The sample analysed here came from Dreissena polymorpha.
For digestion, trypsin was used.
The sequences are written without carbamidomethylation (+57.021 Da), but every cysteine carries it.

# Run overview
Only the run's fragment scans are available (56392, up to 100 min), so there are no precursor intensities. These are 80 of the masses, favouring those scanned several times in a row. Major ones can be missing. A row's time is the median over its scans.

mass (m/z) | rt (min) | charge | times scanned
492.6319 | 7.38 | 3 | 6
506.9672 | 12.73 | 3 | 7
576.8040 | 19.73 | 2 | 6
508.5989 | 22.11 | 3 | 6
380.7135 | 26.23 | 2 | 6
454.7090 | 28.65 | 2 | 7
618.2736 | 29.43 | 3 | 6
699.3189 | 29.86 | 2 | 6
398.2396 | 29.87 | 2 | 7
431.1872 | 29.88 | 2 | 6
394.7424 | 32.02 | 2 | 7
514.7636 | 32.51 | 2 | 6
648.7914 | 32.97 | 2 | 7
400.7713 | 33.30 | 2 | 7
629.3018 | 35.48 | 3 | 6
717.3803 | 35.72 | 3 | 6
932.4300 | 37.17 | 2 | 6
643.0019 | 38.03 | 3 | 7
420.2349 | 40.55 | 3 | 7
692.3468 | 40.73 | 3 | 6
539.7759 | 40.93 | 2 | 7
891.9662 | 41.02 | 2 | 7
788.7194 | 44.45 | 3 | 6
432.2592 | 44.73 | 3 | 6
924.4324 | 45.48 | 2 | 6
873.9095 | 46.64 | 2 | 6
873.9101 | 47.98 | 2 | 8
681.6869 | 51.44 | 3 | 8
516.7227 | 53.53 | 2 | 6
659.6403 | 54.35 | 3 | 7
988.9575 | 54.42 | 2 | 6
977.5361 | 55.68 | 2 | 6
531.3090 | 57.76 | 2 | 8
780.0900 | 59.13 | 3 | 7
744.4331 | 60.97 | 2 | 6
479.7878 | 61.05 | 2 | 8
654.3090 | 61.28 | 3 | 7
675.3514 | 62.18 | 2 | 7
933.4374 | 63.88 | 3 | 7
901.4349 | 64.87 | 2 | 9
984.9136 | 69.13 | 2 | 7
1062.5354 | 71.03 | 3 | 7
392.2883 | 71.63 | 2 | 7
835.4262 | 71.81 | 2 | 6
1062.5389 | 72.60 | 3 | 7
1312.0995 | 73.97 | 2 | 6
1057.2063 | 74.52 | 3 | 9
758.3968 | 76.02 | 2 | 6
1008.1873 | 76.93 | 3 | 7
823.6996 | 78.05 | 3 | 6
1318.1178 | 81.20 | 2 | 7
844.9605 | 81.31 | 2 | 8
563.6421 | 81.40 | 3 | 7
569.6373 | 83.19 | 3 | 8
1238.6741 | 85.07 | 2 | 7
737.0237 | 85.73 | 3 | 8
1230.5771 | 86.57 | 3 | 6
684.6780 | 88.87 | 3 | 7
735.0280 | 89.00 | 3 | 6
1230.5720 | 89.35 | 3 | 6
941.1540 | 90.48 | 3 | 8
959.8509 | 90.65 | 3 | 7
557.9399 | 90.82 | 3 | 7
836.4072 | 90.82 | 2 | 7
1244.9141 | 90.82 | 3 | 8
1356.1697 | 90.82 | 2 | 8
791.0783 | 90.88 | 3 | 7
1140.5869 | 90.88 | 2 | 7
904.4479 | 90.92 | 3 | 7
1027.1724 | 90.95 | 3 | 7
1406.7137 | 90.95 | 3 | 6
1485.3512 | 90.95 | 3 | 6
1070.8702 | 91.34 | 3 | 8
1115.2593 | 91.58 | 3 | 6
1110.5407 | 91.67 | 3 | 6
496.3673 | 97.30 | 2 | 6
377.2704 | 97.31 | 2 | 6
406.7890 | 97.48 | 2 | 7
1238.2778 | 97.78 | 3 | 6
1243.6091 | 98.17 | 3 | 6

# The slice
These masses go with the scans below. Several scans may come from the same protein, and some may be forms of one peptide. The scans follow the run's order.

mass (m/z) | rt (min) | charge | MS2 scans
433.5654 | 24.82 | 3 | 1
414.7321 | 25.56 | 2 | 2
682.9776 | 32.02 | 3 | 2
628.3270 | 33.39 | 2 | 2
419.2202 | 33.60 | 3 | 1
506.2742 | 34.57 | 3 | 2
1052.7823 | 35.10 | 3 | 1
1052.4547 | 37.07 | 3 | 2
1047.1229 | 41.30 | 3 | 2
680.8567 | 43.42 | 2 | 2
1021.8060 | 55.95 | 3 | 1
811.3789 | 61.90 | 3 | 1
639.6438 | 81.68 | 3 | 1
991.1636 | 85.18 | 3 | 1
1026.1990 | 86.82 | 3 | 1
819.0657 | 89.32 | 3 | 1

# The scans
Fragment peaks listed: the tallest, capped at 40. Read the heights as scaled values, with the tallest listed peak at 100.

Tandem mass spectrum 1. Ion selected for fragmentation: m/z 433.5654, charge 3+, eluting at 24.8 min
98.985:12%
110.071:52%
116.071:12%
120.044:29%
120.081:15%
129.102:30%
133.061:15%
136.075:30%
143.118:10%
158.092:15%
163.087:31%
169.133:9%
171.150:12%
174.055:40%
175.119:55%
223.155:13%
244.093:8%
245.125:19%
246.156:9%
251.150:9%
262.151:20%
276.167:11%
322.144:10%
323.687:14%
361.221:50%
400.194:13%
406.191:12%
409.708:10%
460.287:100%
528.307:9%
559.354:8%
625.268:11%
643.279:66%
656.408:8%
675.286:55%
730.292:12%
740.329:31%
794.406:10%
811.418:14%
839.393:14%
Fragment assignments:
mz,ion
175.119,y1+ +R
262.151,y2+ +S
361.221,y3+ +V
460.287,y4+ +V
559.354,y5+ +V
656.408,y6+ +P
528.307,y10++
244.093,b2+ +DQ
643.279,b6+
322.144,b6++
740.329,b7+ +P
839.393,b8+ +V
158.092,y1-NH3+
245.125,y2-NH3+
625.268,b6-H2O+
400.194,int ARGD
Sequence: DQARGDPVVVSR (prob. 99%)
Source protein: Transglutaminase-like domain-containing protein (DPMN_169876, A0A9D4DXB5)

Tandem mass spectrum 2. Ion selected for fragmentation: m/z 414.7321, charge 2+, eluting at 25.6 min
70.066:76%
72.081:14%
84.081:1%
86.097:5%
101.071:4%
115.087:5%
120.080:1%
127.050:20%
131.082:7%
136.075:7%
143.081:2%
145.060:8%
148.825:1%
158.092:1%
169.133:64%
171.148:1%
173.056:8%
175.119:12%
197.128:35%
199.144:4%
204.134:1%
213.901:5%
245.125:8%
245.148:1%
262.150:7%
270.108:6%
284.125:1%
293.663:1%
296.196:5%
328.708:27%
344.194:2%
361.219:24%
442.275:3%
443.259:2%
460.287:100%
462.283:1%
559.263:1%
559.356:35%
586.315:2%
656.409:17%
Compared with scan 1, the neutral mass is about 470.22 Da lighter. The peaks in common include scan 1's y1+, y2+, y3+, y4+, y5+ and y6+. Shifted by that mass: scan 1's b6+ to 173.056 (b2+ here), b7+ to 270.108 (b3+ here).
Fragment assignments:
mz,ion
175.119,y1+ +R
262.150,y2+ +S
361.219,y3+ +V
460.287,y4+ +V
559.356,y5+ +V
656.409,y6+ +P
328.708,y6++
173.056,b2+ +GD
270.108,b3+ +P
158.092,y1-NH3+
245.125,y2-NH3+
344.194,y3-NH3+
442.275,y4-H2O+
443.259,y4-NH3+
145.060,a2+
169.133,int PV-CO
171.148,int VV-CO
197.128,int PV
199.144,int VV
296.196,int PVV
70.066,immonium P
72.081,immonium V
Sequence: GDPVVVSR (prob. 99%)
Source protein: Transglutaminase-like domain-containing protein (DPMN_169876, A0A9D4DXB5)

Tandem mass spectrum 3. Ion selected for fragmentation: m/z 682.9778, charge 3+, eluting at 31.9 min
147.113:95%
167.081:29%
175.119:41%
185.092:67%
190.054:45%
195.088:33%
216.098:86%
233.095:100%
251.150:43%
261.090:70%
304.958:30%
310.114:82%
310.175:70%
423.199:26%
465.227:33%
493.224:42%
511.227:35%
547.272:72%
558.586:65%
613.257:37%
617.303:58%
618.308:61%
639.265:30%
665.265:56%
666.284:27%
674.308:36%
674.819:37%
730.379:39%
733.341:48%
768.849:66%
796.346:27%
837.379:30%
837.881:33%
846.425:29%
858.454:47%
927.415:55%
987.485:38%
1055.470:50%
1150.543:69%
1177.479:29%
Fragment assignments:
mz,ion
147.113,y1+ +K
310.175,y2+ +Y
768.849,y13++
837.379,y14++ +H
558.586,y14+++
261.090,b2+ +EM
674.308,y11-NH3++
493.224,b4-H2O+
665.265,b6-H2O+
639.265,b11-H2O++
796.346,b14-H2O++
233.095,a2+
310.114,int HGD
423.199,int LHGD
613.257,int PDRED
837.881,y14++ isotope
Sequence: EMLHGDPDREDVTNQYK (prob. 90%)
Source protein: Transglutaminase-like domain-containing protein (DPMN_169876, A0A9D4DXB5)

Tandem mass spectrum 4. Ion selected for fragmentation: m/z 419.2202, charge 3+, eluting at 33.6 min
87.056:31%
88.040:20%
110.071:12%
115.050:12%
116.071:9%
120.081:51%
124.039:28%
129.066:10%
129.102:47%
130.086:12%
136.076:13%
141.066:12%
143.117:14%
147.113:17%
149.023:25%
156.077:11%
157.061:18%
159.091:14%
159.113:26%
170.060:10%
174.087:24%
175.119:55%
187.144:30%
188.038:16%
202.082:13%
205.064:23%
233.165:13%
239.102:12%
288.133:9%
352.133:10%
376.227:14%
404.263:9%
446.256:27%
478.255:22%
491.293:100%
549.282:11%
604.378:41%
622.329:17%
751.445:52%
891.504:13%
Fragment assignments:
mz,ion
175.119,y1+ +R
404.263,y3+ +TK
491.293,y4+ +S
604.378,y5+ +I
751.445,y6+ +F
376.227,y6++
478.255,y8++ +GM[Oxidation]
202.082,b2+ +NS
891.504,y8-CH4SO+
446.256,y8-CH4SO++
87.056,a1+
174.087,a2+
205.064,int GM[Oxidation]
352.133,int GM[Oxidation]F
120.081,immonium F
Sequence: NSVGM[Oxidation]FISTKR (prob. 99%)
Source protein: Transglutaminase-like domain-containing protein (DPMN_169876, A0A9D4DXB5)

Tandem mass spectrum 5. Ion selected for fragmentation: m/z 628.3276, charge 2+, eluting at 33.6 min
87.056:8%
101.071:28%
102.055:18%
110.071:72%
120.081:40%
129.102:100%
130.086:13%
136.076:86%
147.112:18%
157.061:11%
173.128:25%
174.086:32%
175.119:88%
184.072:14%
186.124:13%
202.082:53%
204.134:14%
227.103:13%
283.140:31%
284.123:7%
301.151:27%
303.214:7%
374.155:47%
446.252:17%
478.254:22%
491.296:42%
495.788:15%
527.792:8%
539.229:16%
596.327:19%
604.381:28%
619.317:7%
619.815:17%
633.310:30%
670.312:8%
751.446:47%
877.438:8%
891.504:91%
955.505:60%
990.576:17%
Same neutral mass as scan 4, at another charge and at about the same time. The peaks in common include scan 4's b2+, y1+, y4+, y5+, y6+ and y8++.
Fragment assignments:
mz,ion
175.119,y1+ +R
303.214,y2+ +K
491.296,y4+ +ST
604.381,y5+ +I
751.446,y6+ +F
955.505,y8+ +GM[Oxidation]
478.254,y8++
527.792,y9++ +V
202.082,b2+ +NS
301.151,b3+ +V
891.504,y8-CH4SO+
990.576,y9-CH4SO+
495.788,y9-CH4SO++
184.072,b2-H2O+
283.140,b3-H2O+
284.123,b3-NH3+
87.056,a1+
174.086,a2+
596.327,precursor-CH4SO++
619.317,precursor-H2O++
619.815,precursor-NH3++
120.081,immonium F
Sequence: NSVGM[Oxidation]FISTKR (prob. 99%)
Source protein: Transglutaminase-like domain-containing protein (DPMN_169876, A0A9D4DXB5)

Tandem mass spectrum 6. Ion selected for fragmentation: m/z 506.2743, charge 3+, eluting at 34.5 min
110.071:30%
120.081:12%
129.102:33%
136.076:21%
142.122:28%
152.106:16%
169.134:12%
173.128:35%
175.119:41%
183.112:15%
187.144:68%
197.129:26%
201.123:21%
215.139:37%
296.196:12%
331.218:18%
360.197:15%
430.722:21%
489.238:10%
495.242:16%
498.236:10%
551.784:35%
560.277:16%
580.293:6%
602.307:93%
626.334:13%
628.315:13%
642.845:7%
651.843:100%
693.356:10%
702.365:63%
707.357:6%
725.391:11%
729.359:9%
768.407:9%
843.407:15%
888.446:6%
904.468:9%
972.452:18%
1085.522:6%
Fragment assignments:
mz,ion
175.119,y1+ +R
331.218,y2+ +R
430.722,y7++
495.242,y8++ +E
551.784,y9++ +L
602.307,y10++ +T
651.843,y11++ +V
702.365,y12++ +T
215.139,b2+ +LT
628.315,y5-NH3+
729.359,y6-NH3+
843.407,y7-NH3+
972.452,y8-NH3+
693.356,y12-H2O++
197.129,b2-H2O+
296.196,b3-H2O+
187.144,a2+
173.128,int TV-CO
183.112,int TV-H2O
201.123,int TV
Sequence: LTVTLENTGQERR (prob. 99%)
Source protein: Transglutaminase-like domain-containing protein (DPMN_169876, A0A9D4DXB5)

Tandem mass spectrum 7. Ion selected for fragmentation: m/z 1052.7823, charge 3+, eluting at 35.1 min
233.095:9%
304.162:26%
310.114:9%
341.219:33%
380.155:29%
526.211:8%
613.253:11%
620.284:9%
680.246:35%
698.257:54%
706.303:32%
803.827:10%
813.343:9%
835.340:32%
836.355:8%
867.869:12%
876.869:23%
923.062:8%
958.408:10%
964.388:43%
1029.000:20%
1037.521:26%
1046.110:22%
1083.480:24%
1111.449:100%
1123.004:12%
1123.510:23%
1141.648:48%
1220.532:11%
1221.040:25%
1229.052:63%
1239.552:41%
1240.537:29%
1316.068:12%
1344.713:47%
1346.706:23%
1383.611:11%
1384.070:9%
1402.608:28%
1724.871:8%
Fragment assignments:
mz,ion
304.162,y2+ +ER
706.303,y6+
835.340,y7+ +E
964.388,y8+ +E
1111.449,y9+ +F
1239.552,y10+ +K
620.284,y10++
1402.608,y11+ +Y
1123.004,y18++
1229.052,y20++ +PD
1383.611,y23++ +HGD
813.343,b14++
1220.532,y20-NH3++
310.114,int HGD
1123.510,y18++ isotope
1221.040,y20-NH3++ isotope
Sequence: EM[Oxidation]LHGDPDREDVTNQYKFEEGSEEER via the M+1 peak (prob. 85%)
Source protein: Transglutaminase-like domain-containing protein (DPMN_169876, A0A9D4DXB5)

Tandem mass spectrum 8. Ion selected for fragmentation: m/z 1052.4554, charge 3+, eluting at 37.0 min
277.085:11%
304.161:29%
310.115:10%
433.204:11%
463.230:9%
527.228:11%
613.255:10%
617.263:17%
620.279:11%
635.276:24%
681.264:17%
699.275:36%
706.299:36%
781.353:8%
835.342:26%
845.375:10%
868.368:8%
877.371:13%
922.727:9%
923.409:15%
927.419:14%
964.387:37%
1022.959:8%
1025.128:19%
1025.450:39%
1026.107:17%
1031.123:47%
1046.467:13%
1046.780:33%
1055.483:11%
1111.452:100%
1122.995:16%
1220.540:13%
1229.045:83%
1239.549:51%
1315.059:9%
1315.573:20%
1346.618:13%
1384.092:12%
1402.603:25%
Fragment assignments:
mz,ion
304.161,y2+ +ER
433.204,y3+ +E
706.299,y6+ +GSE
835.342,y7+ +E
964.387,y8+ +E
1111.452,y9+ +F
1239.549,y10+ +K
620.279,y10++
1402.603,y11+ +Y
1122.995,y18++
1229.045,y20++ +PD
1315.059,y22++ +GD
922.727,y23+++ +H
277.085,b2+ +EM[Oxidation]
527.228,b4+ +LH
699.275,b6+ +GD
877.371,b15++
1022.959,b17++ +YK
1220.540,y20-NH3++
463.230,b4-CH4SO+
635.276,b6-CH4SO+
681.264,b6-H2O+
868.368,b15-H2O++
1031.123,precursor-CH4SO+++
1046.780,precursor-NH3+++
310.115,int HGD
613.255,int PDRED
Sequence: EM[Oxidation]LHGDPDREDVTNQYKFEEGSEEER (prob. 90%)
Source protein: Transglutaminase-like domain-containing protein (DPMN_169876, A0A9D4DXB5)

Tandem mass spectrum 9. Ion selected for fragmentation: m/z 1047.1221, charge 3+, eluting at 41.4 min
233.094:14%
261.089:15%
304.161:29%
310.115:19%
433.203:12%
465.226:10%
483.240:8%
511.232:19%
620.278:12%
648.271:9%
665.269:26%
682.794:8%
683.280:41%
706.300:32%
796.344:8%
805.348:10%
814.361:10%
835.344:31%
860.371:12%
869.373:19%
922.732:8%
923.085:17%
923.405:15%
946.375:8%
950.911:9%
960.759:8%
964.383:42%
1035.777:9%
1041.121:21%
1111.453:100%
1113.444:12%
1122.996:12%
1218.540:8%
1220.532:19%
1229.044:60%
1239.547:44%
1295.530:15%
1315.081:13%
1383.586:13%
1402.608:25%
Against scan 8, this peptide measures about 16.00 Da lighter. Shared peaks include scan 8's y8+, y9+, y10+, y10++, y11+, y18++, y20++ and y23+++. Moved by the same mass, divided by the ion's charge: that scan's b2+ to 261.089, b4+ to 511.232, b6+ to 683.280, b15++ to 869.373.
Fragment assignments:
mz,ion
304.161,y2+ +ER
433.203,y3+ +E
706.300,y6+ +GSE
835.344,y7+ +E
964.383,y8+ +E
1111.453,y9+ +F
1239.547,y10+ +K
620.278,y10++
1402.608,y11+ +Y
1122.996,y18++
1229.044,y20++ +PD
1383.586,y23++ +HGD
922.732,y23+++
261.089,b2+ +EM
511.232,b4+ +LH
683.280,b6+ +GD
1295.530,b11+
648.271,b11++
805.348,b14++ +VTN
869.373,b15++ +Q
950.911,b16++ +Y
946.375,y8-H2O+
1220.532,y20-NH3++
665.269,b6-H2O+
796.344,b14-H2O++
860.371,b15-H2O++
233.094,a2+
483.240,a4+
1041.121,precursor-H2O+++
310.115,int HGD
Sequence: EMLHGDPDREDVTNQYKFEEGSEEER (prob. 99%)
Source protein: Transglutaminase-like domain-containing protein (DPMN_169876, A0A9D4DXB5)

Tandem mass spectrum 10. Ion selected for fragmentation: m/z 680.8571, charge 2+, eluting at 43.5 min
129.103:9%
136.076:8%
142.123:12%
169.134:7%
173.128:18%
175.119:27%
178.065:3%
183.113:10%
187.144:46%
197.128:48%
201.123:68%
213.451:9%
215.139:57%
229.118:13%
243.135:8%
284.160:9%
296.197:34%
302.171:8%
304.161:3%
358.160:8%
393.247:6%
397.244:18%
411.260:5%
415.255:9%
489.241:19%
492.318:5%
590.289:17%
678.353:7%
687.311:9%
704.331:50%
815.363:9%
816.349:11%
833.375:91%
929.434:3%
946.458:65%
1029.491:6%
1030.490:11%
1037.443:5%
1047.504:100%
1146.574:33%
Fragment assignments:
mz,ion
175.119,y1+ +R
304.161,y2+ +E
489.241,y4+ +GQ
590.289,y5+ +T
704.331,y6+ +N
833.375,y7+ +E
946.458,y8+ +L
1047.504,y9+ +T
1146.574,y10+ +V
215.139,b2+ +LT
415.255,b4+ +VT
687.311,y6-NH3+
815.363,y7-H2O+
816.349,y7-NH3+
929.434,y8-NH3+
1029.491,y9-H2O+
197.128,b2-H2O+
296.197,b3-H2O+
397.244,b4-H2O+
187.144,a2+
173.128,int TV-CO
183.113,int TV-H2O
201.123,int TV
243.135,int LE
284.160,int TVT-H2O
302.171,int TVT
Sequence: LTVTLENTGQER (prob. 99%)
Source protein: Transglutaminase-like domain-containing protein (DPMN_169876, A0A9D4DXB5)

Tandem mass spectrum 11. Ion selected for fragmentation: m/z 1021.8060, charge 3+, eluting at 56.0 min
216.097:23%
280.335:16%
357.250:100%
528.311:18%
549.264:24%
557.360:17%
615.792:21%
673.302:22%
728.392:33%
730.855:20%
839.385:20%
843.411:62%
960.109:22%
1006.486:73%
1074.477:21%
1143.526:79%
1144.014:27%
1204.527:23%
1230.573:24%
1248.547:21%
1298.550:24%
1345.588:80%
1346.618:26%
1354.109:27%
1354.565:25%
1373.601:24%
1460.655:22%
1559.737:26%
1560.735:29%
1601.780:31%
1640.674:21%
Fragment assignments:
mz,ion
357.250,y3+ +PLK
528.311,y5+ +GN
728.392,y7+ +AE
843.411,y8+ +D
1006.486,y9+ +Y
1143.526,y10+ +H
1230.573,y11+ +S
615.792,y11++
1345.588,y12+ +D
673.302,y12++
1559.737,y14+ +TI
1074.477,y20++
549.264,b5+
1248.547,y24-H2O++
216.097,int TN
1560.735,y14+ isotope
Sequence: SVTNFASAHDTDGSITIDSHYDAEGNPLK via the M+1 peak (prob. 90%)
Source protein: Transglutaminase-like domain-containing protein (DPMN_169876, A0A9D4DXB5)

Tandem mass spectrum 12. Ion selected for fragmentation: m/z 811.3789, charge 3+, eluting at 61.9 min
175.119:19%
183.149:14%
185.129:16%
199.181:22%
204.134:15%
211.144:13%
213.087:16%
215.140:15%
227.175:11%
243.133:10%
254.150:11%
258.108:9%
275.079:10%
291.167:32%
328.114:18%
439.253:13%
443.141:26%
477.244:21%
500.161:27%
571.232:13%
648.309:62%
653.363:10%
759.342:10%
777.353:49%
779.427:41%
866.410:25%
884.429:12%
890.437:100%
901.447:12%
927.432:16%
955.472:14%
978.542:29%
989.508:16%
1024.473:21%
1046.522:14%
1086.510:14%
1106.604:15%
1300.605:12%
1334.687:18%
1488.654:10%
Fragment assignments:
mz,ion
204.134,y2+ +GK
291.167,y3+ +S
477.244,y4+ +W
648.309,y6+ +GN
777.353,y7+ +E
890.437,y8+ +L
989.508,y9+ +V
1046.522,y10+ +G
1488.654,y14+
185.129,b2+ +AI
759.342,y7-H2O+
254.150,b3-H2O+
653.363,b6-NH3+
927.432,b8-NH3+
213.087,int PD
215.140,int LE-CO
243.133,int LE
275.079,int NC
328.114,int PDD
443.141,int PDDD
500.161,int PDDDG
Sequence: AISK[Carbamyl]QVNCPDDDGVLEGNWSGK (prob. 40%)
Source protein: Transglutaminase-like domain-containing protein (DPMN_169876, A0A9D4DXB5), if the peptide is right

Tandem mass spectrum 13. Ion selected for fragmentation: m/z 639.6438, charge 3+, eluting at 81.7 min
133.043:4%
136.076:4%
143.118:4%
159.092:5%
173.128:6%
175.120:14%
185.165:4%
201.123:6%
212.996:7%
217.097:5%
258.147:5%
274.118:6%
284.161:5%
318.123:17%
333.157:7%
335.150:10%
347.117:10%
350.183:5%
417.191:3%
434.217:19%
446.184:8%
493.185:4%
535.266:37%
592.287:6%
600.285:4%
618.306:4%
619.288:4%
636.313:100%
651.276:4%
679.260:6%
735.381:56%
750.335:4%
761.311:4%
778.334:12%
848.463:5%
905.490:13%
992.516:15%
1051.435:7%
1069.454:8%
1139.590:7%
Fragment assignments:
mz,ion
175.120,y1+ +R
335.150,y2+ +C
434.217,y3+ +V
535.266,y4+ +T
636.313,y5+ +T
735.381,y6+ +V
848.463,y7+ +L
905.490,y8+ +G
992.516,y9+ +S
1139.590,y10+ +F
333.157,b3+ +FGQ
493.185,b4+ +C
679.260,b5+ +W
778.334,b6+ +V
1069.454,b9+ +FSG
318.123,y2-NH3+
417.191,y3-NH3+
618.306,y5-H2O+
619.288,y5-NH3+
761.311,b6-NH3+
1051.435,b9-H2O+
750.335,a6+
173.128,int VT-CO
201.123,int VT
258.147,int SGL
347.117,int CW
446.184,int CWV
133.043,immonium C(cam)
159.092,immonium W
Sequence: FGQCWVFSGLVTTVCR (prob. 99%)
Source protein: Transglutaminase-like domain-containing protein (DPMN_169876, A0A9D4DXB5)

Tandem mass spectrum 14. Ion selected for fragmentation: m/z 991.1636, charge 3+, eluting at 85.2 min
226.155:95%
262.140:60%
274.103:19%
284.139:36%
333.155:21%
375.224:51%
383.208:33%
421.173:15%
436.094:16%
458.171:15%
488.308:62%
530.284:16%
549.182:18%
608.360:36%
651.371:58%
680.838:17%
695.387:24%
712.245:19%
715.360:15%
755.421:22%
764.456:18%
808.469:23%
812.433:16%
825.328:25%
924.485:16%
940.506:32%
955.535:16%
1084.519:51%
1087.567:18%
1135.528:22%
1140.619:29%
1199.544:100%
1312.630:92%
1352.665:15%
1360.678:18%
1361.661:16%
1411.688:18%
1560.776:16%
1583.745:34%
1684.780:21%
Fragment assignments:
mz,ion
262.140,y2+ +DK
375.224,y3+ +L
488.308,y4+ +L
651.371,y5+ +Y
764.456,y6+ +L
924.485,y7+ +C
1084.519,y8+ +C
1199.544,y9+ +D
1312.630,y10+ +L
1411.688,y11+ +V
1583.745,y13+ +GD
1684.780,y14+ +T
808.469,b7+
955.535,b8+ +F
1140.619,b10+ +GQ
1560.776,b14+
226.155,int PK
274.103,int TGD
284.139,int PW
333.155,int FGQ
383.208,int PWV
421.173,int FTGD
436.094,int DCC
549.182,int LDCC
608.360,int PKPWV
715.360,int PWVFGQ
755.421,int PKPWVF
Sequence: ISPKPWVFGQFTGDVLDCCLYLLDK (prob. 99%)
Source protein: Transglutaminase-like domain-containing protein (DPMN_169876, A0A9D4DXB5)

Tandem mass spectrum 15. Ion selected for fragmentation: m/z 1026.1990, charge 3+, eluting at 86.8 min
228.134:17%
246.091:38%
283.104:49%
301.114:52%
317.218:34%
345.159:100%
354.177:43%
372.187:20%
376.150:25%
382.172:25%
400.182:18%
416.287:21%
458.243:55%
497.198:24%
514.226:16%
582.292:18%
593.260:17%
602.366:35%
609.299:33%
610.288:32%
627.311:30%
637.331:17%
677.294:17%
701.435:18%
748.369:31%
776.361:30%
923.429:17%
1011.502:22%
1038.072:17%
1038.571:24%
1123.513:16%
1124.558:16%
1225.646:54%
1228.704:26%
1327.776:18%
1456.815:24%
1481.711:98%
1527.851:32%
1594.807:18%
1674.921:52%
Fragment assignments:
mz,ion
317.218,y3+ +LGK
416.287,y4+ +V
602.366,y5+ +W
701.435,y6+ +V
1228.704,y11+
1327.776,y12+ +V
1456.815,y13+ +E
1527.851,y14+ +A
1674.921,y15+ +F
1038.072,y19++
1225.646,y22++ +PYD
301.114,b3+ +EGN
400.182,b4+ +V
514.226,b5+ +N
627.311,b6+ +L
283.104,b3-H2O+
382.172,b4-H2O+
497.198,b5-NH3+
609.299,b6-H2O+
610.288,b6-NH3+
372.187,a4+
228.134,int NL
376.150,int PYD
677.294,int PYDGPF
1038.571,y19++ isotope
Sequence: EGNVNLPYDGPFVFAEVNADKVVWVLGK (prob. 99%)
Source protein: Transglutaminase-like domain-containing protein (DPMN_169876, A0A9D4DXB5)

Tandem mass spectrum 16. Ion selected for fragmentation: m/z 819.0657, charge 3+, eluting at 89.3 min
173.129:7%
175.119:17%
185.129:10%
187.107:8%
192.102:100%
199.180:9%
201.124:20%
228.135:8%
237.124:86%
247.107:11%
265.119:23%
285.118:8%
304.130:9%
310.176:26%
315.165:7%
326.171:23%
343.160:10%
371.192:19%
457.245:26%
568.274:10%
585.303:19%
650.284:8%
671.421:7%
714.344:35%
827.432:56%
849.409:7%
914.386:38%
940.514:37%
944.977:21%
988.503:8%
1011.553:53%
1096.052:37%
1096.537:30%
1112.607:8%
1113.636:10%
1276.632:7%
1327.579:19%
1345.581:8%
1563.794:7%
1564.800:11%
Fragment assignments:
mz,ion
310.176,y2+ +YK
457.245,y3+ +F
585.303,y4+ +Q
714.344,y5+ +E
827.432,y6+ +L
940.514,y7+ +I
1011.553,y8+ +A
944.977,y16++
988.503,y17++ +S
1096.052,y20++ +GGT
265.119,b2+ +YT
914.386,b9+
1345.581,b13+
568.274,y4-NH3+
247.107,b2-H2O+
304.130,b3-H2O+
237.124,a2+
185.129,int AI
187.107,int SV
315.165,int GSVA
343.160,int GTSP
371.192,int LEQ
Sequence: YTGGTSPLDWTGSVAILEQFYK + a sodium ion in place of a proton (+21.982 Da) (site open) (prob. 90%)
Source protein: Transglutaminase-like domain-containing protein (DPMN_169876, A0A9D4DXB5)

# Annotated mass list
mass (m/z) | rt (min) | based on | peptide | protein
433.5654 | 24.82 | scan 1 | DQARGDPVVVSR | Transglutaminase-like domain-containing protein (A0A9D4DXB5)
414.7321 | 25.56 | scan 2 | GDPVVVSR | Transglutaminase-like domain-containing protein (A0A9D4DXB5)
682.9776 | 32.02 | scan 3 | EMLHGDPDREDVTNQYK | Transglutaminase-like domain-containing protein (A0A9D4DXB5)
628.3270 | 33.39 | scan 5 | NSVGM[Oxidation]FISTKR | Transglutaminase-like domain-containing protein (A0A9D4DXB5)
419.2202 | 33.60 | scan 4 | NSVGM[Oxidation]FISTKR | Transglutaminase-like domain-containing protein (A0A9D4DXB5)
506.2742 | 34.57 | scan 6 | LTVTLENTGQERR | Transglutaminase-like domain-containing protein (A0A9D4DXB5)
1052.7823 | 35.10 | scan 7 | EM[Oxidation]LHGDPDREDVTNQYKFEEGSEEER via the M+1 peak | Transglutaminase-like domain-containing protein (A0A9D4DXB5)
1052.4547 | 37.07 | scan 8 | EM[Oxidation]LHGDPDREDVTNQYKFEEGSEEER | Transglutaminase-like domain-containing protein (A0A9D4DXB5)
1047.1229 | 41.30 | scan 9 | EMLHGDPDREDVTNQYKFEEGSEEER | Transglutaminase-like domain-containing protein (A0A9D4DXB5)
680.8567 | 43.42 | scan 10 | LTVTLENTGQER | Transglutaminase-like domain-containing protein (A0A9D4DXB5)
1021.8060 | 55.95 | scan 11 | SVTNFASAHDTDGSITIDSHYDAEGNPLK via the M+1 peak | Transglutaminase-like domain-containing protein (A0A9D4DXB5)
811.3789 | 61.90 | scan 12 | AISK[Carbamyl]QVNCPDDDGVLEGNWSGK (only a guess) | Transglutaminase-like domain-containing protein (A0A9D4DXB5), if the peptide is right
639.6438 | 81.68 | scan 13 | FGQCWVFSGLVTTVCR | Transglutaminase-like domain-containing protein (A0A9D4DXB5)
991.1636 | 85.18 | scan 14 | ISPKPWVFGQFTGDVLDCCLYLLDK | Transglutaminase-like domain-containing protein (A0A9D4DXB5)
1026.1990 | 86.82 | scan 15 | EGNVNLPYDGPFVFAEVNADKVVWVLGK | Transglutaminase-like domain-containing protein (A0A9D4DXB5)
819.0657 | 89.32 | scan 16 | YTGGTSPLDWTGSVAILEQFYK, carrying a sodium ion in place of a proton (+21.982 Da) at an undetermined site | Transglutaminase-like domain-containing protein (A0A9D4DXB5)

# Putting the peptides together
- Scans 1, 2, 3, 4, 5, 6, 7, 8, 9, 10, 11, 13, 14, 15 and 16: 12 peptides of Transglutaminase-like domain-containing protein (DPMN_169876, A0A9D4DXB5). These scans cover residues 257-281, 285-296, 319-340, 347-362, 370-398, 455-482, 494-504, 513-538 and 579-591 of its 771 residues. Scan 12 may belong here too.